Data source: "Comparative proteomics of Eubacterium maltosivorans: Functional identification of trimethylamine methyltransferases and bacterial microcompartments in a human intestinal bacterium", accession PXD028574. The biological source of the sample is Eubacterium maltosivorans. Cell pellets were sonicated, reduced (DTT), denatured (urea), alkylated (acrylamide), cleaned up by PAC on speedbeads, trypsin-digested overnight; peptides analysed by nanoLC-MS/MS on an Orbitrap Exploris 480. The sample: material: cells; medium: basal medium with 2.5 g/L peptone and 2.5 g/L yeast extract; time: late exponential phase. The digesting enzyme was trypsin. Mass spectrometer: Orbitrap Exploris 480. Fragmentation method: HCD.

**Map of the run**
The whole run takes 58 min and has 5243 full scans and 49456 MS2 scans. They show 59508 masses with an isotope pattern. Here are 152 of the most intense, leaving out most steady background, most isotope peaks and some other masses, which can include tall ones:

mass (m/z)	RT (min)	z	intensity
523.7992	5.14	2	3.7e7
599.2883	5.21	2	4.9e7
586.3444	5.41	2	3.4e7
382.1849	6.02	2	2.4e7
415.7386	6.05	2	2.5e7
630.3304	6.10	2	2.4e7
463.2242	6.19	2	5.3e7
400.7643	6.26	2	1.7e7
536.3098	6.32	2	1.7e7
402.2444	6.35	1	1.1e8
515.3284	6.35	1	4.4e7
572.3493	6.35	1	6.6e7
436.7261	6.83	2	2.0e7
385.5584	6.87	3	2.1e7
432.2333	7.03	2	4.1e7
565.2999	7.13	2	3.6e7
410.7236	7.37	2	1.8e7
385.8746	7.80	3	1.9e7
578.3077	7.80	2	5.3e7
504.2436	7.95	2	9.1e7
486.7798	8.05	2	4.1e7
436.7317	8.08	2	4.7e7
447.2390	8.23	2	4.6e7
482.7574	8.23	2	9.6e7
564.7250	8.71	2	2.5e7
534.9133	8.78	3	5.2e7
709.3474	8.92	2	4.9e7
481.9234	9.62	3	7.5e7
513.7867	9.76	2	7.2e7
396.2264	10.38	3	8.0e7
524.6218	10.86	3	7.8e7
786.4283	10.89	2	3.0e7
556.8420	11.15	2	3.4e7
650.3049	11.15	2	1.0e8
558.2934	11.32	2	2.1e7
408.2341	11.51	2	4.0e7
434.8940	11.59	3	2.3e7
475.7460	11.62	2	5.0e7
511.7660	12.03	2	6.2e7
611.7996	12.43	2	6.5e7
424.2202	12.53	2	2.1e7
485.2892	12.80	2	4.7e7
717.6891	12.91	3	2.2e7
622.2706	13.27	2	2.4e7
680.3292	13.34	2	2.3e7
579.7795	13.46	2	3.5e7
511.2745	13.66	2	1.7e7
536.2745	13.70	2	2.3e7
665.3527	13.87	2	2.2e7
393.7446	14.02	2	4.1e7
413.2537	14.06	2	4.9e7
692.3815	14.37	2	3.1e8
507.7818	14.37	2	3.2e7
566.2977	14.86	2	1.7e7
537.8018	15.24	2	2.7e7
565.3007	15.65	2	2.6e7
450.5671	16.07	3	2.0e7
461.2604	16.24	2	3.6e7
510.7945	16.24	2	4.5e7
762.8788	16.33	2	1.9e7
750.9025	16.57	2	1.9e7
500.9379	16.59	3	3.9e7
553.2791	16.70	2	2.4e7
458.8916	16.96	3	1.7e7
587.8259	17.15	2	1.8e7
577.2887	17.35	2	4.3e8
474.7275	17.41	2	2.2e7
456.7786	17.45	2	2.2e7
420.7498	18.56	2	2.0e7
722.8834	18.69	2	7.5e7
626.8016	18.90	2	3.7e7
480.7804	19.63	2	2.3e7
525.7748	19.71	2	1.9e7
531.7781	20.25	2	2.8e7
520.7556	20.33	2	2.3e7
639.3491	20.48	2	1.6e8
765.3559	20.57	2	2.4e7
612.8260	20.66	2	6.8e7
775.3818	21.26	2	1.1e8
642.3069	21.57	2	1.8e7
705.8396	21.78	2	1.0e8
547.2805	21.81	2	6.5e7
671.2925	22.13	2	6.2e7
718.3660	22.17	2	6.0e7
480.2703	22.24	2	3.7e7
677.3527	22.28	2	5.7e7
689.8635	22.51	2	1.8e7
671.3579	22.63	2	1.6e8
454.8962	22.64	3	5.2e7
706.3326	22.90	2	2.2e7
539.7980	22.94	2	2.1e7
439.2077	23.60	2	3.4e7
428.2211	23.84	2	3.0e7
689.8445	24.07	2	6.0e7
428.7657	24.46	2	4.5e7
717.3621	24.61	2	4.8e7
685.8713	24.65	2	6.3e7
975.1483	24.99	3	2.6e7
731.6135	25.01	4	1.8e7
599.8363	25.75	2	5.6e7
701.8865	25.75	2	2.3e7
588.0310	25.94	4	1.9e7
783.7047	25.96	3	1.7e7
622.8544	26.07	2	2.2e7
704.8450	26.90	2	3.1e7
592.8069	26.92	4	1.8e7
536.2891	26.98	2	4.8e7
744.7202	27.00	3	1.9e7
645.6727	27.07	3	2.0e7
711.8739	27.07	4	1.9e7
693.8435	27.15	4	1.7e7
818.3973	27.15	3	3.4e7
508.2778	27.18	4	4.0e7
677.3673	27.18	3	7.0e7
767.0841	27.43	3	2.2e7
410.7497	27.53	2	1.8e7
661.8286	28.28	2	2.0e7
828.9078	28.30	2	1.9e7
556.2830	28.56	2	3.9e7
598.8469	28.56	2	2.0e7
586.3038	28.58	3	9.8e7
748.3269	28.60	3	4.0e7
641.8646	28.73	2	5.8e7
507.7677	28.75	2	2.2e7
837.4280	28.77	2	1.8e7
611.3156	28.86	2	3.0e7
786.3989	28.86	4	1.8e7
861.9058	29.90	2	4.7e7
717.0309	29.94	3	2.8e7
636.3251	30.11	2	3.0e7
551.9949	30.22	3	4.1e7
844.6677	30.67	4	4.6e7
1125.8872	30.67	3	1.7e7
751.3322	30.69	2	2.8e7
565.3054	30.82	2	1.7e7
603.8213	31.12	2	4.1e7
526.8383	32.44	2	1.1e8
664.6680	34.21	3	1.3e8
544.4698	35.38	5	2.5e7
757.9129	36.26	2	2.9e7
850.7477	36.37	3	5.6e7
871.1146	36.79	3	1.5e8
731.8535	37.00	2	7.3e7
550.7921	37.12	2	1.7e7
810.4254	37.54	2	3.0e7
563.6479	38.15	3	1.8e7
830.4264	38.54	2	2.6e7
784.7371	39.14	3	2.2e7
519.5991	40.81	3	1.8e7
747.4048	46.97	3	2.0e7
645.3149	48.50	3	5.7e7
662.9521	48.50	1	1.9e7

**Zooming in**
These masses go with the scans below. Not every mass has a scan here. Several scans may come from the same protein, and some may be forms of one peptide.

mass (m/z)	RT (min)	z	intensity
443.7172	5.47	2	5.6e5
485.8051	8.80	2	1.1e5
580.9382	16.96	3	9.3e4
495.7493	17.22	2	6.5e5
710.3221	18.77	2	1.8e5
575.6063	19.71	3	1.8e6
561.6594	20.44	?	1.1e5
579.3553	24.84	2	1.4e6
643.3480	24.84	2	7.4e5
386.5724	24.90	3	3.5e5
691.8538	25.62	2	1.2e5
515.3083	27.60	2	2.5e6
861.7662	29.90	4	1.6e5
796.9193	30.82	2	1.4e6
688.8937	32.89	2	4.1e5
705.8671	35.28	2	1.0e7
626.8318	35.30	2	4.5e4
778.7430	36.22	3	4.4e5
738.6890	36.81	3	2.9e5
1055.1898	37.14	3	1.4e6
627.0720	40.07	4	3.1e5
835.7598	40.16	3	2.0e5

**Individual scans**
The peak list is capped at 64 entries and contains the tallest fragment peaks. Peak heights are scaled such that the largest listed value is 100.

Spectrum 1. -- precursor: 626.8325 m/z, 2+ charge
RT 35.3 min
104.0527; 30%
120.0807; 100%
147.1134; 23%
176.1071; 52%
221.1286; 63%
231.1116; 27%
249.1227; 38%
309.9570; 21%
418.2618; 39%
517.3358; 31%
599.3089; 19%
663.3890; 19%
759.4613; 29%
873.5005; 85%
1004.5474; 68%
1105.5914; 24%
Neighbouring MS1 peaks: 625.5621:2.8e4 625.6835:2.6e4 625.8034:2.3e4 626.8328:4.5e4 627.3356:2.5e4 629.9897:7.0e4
Suggested sequence: FTMNEIVSLAK [99%]
Matched peaks:
  147.1134 y1
  418.2618 y4
  517.3358 y5
  759.4613 y7
  873.5005 y8
  1004.5474 y9
  1105.5914 y10
  249.1227 b2
  231.1116 b2-H2O
  221.1286 a2
  104.0527 imm. M
  120.0807 imm. F

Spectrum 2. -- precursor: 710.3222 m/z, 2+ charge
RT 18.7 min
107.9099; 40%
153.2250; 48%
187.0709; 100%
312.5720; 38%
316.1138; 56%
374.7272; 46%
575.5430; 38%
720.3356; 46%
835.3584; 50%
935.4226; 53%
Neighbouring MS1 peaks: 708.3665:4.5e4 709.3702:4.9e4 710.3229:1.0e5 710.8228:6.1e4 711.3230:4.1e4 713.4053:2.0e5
Suggested sequence: GEEAVVDGWSNEK [90%]
Matched peaks:
  720.3356 y6
  835.3584 y7
  187.0709 b2
  316.1138 b3

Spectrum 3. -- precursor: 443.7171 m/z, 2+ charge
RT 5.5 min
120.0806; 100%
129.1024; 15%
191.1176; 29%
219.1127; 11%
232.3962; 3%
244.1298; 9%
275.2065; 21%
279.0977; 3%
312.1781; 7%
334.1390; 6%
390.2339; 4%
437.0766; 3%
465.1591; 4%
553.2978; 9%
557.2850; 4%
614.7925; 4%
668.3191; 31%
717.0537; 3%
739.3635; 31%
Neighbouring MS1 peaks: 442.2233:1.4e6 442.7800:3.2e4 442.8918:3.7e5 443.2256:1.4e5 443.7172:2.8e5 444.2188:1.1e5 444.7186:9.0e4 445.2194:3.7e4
Suggested sequence: FADYDKK [99%]
Matched peaks:
  275.2065 y2
  390.2339 y3
  553.2978 y4
  668.3191 y5
  739.3635 y6
  219.1127 b2
  334.1390 b3
  129.1024 y1-H2O
  191.1176 a2
  244.1298 int. DK
  279.0977 int. DY
  465.1591 int. ADYD
  120.0806 imm. F

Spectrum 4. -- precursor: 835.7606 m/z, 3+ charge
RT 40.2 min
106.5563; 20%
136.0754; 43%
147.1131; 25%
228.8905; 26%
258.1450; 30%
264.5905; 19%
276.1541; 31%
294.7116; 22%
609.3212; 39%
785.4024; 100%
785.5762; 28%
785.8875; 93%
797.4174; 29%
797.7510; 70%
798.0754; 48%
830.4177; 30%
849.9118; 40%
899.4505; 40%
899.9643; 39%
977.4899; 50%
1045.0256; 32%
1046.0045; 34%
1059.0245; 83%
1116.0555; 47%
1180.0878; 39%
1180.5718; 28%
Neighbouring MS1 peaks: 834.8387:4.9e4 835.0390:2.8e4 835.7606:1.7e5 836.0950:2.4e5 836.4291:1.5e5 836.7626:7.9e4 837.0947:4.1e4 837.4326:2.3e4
Suggested sequence: DRDTMEQVRLPIDEVVGYIEK [90%]
Matched peaks:
  147.1131 y1
  276.1541 y2
  609.3212 y5
  797.4174 y20+++
  849.9118 b14++
  899.4505 b15++
  977.4899 b17++
  1059.0245 b18++
  1180.0878 b20++
  258.1450 y2-H2O
  136.0754 imm. Y
  797.7510 y20+++ iso1

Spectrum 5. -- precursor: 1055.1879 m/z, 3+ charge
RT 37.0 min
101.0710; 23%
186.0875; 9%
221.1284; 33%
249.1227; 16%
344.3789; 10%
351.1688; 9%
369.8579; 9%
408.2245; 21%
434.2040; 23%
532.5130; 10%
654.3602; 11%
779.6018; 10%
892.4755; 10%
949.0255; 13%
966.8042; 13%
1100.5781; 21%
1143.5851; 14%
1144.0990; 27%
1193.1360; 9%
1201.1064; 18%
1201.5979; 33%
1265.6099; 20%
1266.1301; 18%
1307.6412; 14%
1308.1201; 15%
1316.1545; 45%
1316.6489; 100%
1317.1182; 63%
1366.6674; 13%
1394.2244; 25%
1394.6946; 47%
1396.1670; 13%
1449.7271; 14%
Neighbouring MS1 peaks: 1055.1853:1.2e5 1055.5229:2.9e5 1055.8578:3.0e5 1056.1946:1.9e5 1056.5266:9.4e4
Suggested sequence: TFQGVTEDSSSEIYLRPETAQGIFVNFK [90%]
Matched peaks:
  408.2245 y3
  654.3602 y5
  1143.5851 y20++
  1201.1064 y21++
  1316.1545 y23++
  249.1227 b2
  434.2040 b4
  1307.6412 y23-NH3++
  1449.7271 y26-NH3++
  221.1284 a2
  101.0710 imm. Q
  1201.5979 y21++ iso1
  1316.6489 y23++ iso1

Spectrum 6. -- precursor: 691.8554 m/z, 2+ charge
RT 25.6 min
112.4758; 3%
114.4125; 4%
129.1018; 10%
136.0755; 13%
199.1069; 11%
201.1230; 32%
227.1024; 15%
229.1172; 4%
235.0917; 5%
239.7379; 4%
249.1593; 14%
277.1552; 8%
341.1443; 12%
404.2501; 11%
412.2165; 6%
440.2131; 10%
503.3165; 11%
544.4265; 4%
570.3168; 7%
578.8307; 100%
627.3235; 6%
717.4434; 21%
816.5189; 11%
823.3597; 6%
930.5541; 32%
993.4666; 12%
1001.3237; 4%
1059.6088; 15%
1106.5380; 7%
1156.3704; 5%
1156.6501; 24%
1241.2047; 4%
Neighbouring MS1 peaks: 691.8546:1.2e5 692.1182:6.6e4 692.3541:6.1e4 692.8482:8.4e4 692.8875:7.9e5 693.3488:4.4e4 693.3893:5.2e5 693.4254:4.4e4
Suggested sequence: YLLGLDNGGTMTK [90%]
Matched peaks:
  823.3597 y8
  993.4666 y10
  1106.5380 y11
  277.1552 b2
  129.1018 y1-H2O
  249.1593 a2
  136.0755 imm. Y

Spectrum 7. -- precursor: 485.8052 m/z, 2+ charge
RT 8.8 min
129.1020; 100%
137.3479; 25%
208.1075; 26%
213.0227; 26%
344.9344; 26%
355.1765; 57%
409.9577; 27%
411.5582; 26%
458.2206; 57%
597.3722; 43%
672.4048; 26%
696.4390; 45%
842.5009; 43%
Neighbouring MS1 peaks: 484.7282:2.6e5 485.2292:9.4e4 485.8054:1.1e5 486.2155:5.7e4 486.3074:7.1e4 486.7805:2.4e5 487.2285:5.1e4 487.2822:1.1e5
Suggested sequence: KGLGGALVQK [90%]
Matched peaks:
  672.4048 y7
  842.5009 y9
  597.3722 b7
  696.4390 b8
  129.1020 y1-H2O

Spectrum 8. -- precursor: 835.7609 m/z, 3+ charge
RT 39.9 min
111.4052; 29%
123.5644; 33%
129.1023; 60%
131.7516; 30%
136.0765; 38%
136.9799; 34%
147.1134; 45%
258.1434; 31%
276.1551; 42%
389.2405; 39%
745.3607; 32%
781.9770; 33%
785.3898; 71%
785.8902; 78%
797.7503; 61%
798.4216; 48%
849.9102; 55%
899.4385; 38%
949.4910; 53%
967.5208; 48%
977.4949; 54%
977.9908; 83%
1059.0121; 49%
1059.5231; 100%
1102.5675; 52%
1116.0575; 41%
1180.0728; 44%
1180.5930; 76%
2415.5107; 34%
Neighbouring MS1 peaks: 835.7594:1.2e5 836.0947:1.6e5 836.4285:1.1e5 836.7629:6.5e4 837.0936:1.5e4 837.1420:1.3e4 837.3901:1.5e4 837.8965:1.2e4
Same precursor as scan 4 and at about the same time. The peaks in common include that scan's b14++, b15++, b17++, b18++, b20++, y1 and y2.
Suggested sequence: DRDTMEQVRLPIDEVVGYIEK [90%]
Matched peaks:
  147.1134 y1
  276.1551 y2
  389.2405 y3
  785.3898 b13++
  849.9102 b14++
  899.4385 b15++
  977.4949 b17++
  1059.0121 b18++
  1180.0728 b20++
  129.1023 y1-H2O
  258.1434 y2-H2O
  136.0765 imm. Y
  785.8902 b13++ iso1
  977.9908 b17++ iso1
  1059.5231 b18++ iso1

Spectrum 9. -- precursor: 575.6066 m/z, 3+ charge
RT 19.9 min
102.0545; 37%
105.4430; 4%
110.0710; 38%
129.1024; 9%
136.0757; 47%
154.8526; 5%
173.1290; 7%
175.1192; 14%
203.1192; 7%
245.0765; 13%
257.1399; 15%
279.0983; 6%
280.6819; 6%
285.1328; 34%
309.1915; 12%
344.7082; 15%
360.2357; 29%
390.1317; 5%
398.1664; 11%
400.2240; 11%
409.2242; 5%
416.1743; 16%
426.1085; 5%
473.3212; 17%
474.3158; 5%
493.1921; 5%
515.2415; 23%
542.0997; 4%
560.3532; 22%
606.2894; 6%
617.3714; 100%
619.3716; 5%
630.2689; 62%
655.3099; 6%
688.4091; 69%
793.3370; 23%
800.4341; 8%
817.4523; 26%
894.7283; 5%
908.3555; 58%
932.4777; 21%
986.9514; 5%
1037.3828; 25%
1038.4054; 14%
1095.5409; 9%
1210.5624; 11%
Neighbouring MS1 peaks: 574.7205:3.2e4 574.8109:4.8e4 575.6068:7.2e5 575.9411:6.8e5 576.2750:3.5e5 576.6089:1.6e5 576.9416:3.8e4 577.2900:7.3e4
Suggested sequence: HFMVDYDEAGSIGKR [99%]
Matched peaks:
  175.1192 y1
  360.2357 y3
  473.3212 y4
  560.3532 y5
  280.6819 y5++
  617.3714 y6
  309.1915 y6++
  688.4091 y7
  344.7082 y7++
  817.4523 y8
  409.2242 y8++
  932.4777 y9
  1095.5409 y10
  1210.5624 y11
  655.3099 y12++
  285.1328 b2
  416.1743 b3
  515.2415 b4
  630.2689 b5
  793.3370 b6
  908.3555 b7
  1037.3828 b8
  800.4341 y8-NH3
  400.2240 y8-H2O++
  398.1664 b3-H2O
  257.1399 a2
  245.0765 int. DE
  279.0983 int. DY
  493.1921 int. VDYD
  102.0545 imm. E
  110.0710 imm. H
  136.0757 imm. Y

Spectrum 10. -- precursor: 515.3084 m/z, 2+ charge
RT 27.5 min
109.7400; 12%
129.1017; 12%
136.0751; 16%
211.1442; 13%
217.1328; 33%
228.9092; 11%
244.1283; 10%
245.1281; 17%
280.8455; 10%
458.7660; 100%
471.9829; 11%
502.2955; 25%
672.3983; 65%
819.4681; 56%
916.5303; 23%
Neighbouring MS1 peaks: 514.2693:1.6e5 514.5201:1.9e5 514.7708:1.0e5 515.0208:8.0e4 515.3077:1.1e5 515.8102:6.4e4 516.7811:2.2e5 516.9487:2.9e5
Suggested sequence: IPFGIGQIGK [90%]
Matched peaks:
  502.2955 y5
  672.3983 y7
  819.4681 y8
  916.5303 y9
  458.7660 y9++
  211.1442 b2
  129.1017 y1-H2O
  217.1328 int. PF-CO
  245.1281 int. PF

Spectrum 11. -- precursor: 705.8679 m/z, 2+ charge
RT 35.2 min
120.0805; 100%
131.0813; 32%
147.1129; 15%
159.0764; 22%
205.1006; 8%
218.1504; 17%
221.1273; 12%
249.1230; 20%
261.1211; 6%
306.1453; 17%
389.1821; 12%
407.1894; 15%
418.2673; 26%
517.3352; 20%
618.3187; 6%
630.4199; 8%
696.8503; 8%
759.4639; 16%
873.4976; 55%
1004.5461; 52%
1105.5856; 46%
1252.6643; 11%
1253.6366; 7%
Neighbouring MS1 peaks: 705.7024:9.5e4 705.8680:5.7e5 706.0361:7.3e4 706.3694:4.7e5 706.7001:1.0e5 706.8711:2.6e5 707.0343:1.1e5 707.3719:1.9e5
Compared with scan 1, this peptide measures about 158.07 Da heavier. The two peak together, so the shorter may have broken off the longer in the ion source. Recurring here: scan 1's y1, y4, y5, y7, y8, y9 and y10. Moved by the same mass: that scan's b2 to 407.1894 (b4 here).
Suggested sequence: SAFTMNEIVSLAK [99%]
Matched peaks:
  147.1129 y1
  218.1504 y2
  418.2673 y4
  517.3352 y5
  630.4199 y6
  759.4639 y7
  873.4976 y8
  1004.5461 y9
  1105.5856 y10
  1252.6643 y11
  159.0764 b2
  306.1453 b3
  407.1894 b4
  618.3187 y11-NH3++
  389.1821 b4-H2O
  131.0813 a2
  221.1273 int. FT-CO
  249.1230 int. FT
  120.0805 imm. F

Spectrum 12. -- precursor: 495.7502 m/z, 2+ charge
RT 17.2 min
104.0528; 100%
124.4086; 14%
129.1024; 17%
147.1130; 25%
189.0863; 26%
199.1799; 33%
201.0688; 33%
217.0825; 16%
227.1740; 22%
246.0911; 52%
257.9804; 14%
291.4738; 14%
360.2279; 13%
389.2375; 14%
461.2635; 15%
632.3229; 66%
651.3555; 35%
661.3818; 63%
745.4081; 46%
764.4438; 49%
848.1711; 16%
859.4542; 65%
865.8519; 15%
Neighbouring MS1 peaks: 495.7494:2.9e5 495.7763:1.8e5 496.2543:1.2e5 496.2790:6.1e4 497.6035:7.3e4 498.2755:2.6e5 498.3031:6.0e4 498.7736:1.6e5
Suggested sequence: MNINELEK [99%]
Matched peaks:
  147.1130 y1
  389.2375 y3
  632.3229 y5
  745.4081 y6
  859.4542 y7
  246.0911 b2
  129.1024 y1-H2O
  104.0528 imm. M

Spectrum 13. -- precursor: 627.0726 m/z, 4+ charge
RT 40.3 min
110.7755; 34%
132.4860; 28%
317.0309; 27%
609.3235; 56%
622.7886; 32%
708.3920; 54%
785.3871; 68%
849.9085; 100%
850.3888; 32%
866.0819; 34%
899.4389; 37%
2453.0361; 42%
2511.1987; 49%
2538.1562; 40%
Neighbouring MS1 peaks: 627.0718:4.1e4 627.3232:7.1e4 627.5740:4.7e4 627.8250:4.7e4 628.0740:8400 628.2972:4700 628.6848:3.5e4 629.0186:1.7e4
The same neutral mass as scan 8, in a different charge state and at about the same time. Recurring here: that scan's b13++, b14++ and b15++.
Suggested sequence: DRDTMEQVRLPIDEVVGYIEK [60%]
Matched peaks:
  609.3235 y5
  708.3920 y6
  785.3871 b13++
  849.9085 b14++
  899.4389 b15++

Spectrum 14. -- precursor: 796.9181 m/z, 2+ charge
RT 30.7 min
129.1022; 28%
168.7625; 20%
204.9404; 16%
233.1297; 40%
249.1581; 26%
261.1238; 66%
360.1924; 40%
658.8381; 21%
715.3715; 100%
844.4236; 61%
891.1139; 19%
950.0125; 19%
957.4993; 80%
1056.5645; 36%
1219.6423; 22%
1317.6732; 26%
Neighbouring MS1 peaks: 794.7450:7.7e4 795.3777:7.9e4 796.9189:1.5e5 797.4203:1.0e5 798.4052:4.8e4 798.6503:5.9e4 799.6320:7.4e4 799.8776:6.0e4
Suggested sequence: YLPYVIEPSLGADR [90%]
Matched peaks:
  715.3715 y7
  844.4236 y8
  957.4993 y9
  1056.5645 y10
  1219.6423 y11
  658.8381 y12++
  249.1581 a2
  233.1297 int. PY-CO
  261.1238 int. PY
  360.1924 int. PYV

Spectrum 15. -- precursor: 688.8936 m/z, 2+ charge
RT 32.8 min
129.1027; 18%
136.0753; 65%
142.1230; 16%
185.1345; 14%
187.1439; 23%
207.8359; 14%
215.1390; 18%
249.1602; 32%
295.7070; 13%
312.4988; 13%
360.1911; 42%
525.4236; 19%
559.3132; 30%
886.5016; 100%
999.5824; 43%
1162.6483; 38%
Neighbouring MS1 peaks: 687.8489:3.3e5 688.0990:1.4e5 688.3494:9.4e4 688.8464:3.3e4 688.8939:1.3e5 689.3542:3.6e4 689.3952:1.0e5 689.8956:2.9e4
Suggested sequence: LTYIDVINQGLK [90%]
Matched peaks:
  559.3132 y5
  886.5016 y8
  999.5824 y9
  1162.6483 y10
  215.1390 b2
  129.1027 y1-H2O
  360.1911 b3-H2O
  187.1439 a2
  136.0753 imm. Y

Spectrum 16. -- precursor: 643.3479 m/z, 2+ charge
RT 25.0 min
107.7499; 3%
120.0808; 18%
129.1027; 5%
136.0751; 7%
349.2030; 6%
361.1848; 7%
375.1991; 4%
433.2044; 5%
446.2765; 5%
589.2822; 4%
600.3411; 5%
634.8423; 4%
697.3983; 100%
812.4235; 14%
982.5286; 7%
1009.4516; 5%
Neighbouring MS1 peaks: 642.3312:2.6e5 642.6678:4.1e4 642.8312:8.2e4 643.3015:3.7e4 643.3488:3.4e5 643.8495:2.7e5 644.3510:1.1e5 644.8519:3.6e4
Suggested sequence: VGFGIDPPTVQR [90%]
Matched peaks:
  600.3411 y5
  697.3983 y6
  349.2030 y6++
  812.4235 y7
  982.5286 y9
  361.1848 b4
  129.1027 a2
  634.8423 precursor-NH3++
  375.1991 int. GFGI
  433.2044 int. FGID
  120.0808 imm. F

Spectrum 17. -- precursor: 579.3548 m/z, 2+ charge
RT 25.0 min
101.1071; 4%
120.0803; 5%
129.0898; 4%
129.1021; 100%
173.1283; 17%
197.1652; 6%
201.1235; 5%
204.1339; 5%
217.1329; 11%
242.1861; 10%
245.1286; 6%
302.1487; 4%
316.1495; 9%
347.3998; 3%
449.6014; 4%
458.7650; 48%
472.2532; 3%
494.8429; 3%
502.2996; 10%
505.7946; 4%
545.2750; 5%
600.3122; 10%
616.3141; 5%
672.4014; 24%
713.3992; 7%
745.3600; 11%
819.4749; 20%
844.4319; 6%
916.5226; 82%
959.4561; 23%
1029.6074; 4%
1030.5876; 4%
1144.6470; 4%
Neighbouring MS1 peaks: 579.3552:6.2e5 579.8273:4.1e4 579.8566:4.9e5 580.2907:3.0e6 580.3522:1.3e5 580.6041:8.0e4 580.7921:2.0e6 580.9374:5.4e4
Relative to scan 10, the neutral mass is about 128.09 Da heavier. The peaks in common include that scan's y5, y7, y8, y9 and y9++.
Suggested sequence: KIPFGIGQIGK [99%]
Matched peaks:
  204.1339 y2
  502.2996 y5
  672.4014 y7
  819.4749 y8
  916.5226 y9
  458.7650 y9++
  1029.6074 y10
  242.1861 b2
  129.1021 y1-H2O
  101.1071 a1
  217.1329 int. PF-CO
  245.1286 int. PF
  302.1487 int. PFG
  472.2532 int. PFGIG
  600.3122 int. PFGIGQ
  120.0803 imm. F
Another precursor seems to contribute: SIDVEAWSPR, 2+, precursor 580.29. Ions: b2 201.1235, b3 316.1495, y6 745.3600, y7 844.4319, y8 959.4561

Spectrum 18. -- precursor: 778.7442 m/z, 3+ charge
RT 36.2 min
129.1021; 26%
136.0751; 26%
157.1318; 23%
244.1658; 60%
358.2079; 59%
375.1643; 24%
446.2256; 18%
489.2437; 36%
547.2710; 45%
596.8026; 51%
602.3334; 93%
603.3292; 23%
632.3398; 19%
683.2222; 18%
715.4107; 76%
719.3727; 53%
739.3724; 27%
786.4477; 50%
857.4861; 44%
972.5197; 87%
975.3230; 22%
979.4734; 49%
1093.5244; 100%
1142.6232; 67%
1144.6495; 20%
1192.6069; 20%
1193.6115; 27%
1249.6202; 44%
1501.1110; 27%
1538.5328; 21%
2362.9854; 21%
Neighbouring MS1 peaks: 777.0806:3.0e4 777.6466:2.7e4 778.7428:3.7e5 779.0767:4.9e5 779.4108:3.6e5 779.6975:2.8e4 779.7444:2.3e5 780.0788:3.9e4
Suggested sequence: KFVQESPYNVGLDAAILMNPK [99%]
Matched peaks:
  244.1658 y2
  358.2079 y3
  489.2437 y4
  602.3334 y5
  715.4107 y6
  786.4477 y7
  857.4861 y8
  972.5197 y9
  1142.6232 y11
  632.3398 b5
  719.3727 b6
  979.4734 b8
  1093.5244 b9
  547.2710 b9++
  1192.6069 b10
  596.8026 b10++
  1249.6202 b11
  739.3724 b13++
  129.1021 y1-H2O
  375.1643 int. PYN
  136.0751 imm. Y
  1193.6115 b10 iso1

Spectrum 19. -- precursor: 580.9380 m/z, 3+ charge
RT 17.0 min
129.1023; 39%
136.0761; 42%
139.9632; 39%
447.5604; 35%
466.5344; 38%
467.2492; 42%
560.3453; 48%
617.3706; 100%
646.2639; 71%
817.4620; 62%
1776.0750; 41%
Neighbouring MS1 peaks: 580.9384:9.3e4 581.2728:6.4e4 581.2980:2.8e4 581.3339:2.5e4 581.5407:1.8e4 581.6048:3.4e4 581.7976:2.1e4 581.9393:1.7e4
Relative to scan 9, the neutral mass is about 15.99 Da heavier. Recurring here: that scan's y5, y6 and y8. Shifted by that mass: scan 9's b5 to 646.2639.
Suggested sequence: HFM[Oxidation]VDYDEAGSIGKR [90%]
Matched peaks:
  560.3453 y5
  617.3706 y6
  817.4620 y8
  646.2639 b5
  136.0761 imm. Y

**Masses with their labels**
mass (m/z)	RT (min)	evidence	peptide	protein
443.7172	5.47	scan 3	FADYDKK	Carbohydrate kinase (A0A4P9CD09)
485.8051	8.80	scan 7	KGLGGALVQK	N-acetyltransferase (A0A4P9C797)
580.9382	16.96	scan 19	HFM[Oxidation]VDYDEAGSIGKR	glyQS
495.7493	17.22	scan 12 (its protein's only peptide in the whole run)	MNINELEK	accB (rests on one peptide)
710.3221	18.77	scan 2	GEEAVVDGWSNEK	glyQS
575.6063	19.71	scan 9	HFMVDYDEAGSIGKR	glyQS
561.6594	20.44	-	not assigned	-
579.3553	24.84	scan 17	KIPFGIGQIGK	glyQS
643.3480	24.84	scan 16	VGFGIDPPTVQR	pyrH
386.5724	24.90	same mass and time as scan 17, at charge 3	KIPFGIGQIGK	glyQS
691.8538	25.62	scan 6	YLLGLDNGGTMTK	Carbohydrate kinase (A0A4P9CD09)
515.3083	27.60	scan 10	IPFGIGQIGK	glyQS
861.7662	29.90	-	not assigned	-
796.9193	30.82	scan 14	YLPYVIEPSLGADR	glyQS
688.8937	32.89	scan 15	LTYIDVINQGLK	pyrH
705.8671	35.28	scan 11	SAFTMNEIVSLAK	glyQS
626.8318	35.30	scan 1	FTMNEIVSLAK	glyQS
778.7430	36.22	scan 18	KFVQESPYNVGLDAAILMNPK	glyQS
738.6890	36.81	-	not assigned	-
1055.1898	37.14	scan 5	TFQGVTEDSSSEIYLRPETAQGIFVNFK	glyQS
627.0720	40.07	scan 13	DRDTMEQVRLPIDEVVGYIEK (uncertain)	glyQS, if the peptide is right
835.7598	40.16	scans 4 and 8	DRDTMEQVRLPIDEVVGYIEK	glyQS

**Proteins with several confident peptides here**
- Scans 1, 2, 4, 5, 8, 9, 10, 11, 14, 17, 18 and 19: 10 peptides of Glycine--tRNA ligase (glyQS, A0A4P9CCK3). These scans cover residues 2-14, 53-73, 112-124, 156-183, 192-202, 323-336, 394-408 and 437-457 of its 461 residues. Scan 13 may belong here too.
- Scans 3 and 6: 2 peptides of Carbohydrate kinase (CPZ25_020305, A0A4P9CD09). These scans cover residues 4-16 and 475-481 of its 499 residues.
- Scans 15 and 16: 2 peptides of Uridylate kinase (pyrH, A0A2A5TG69). These scans cover residues 21-32 and 181-192 of its 237 residues.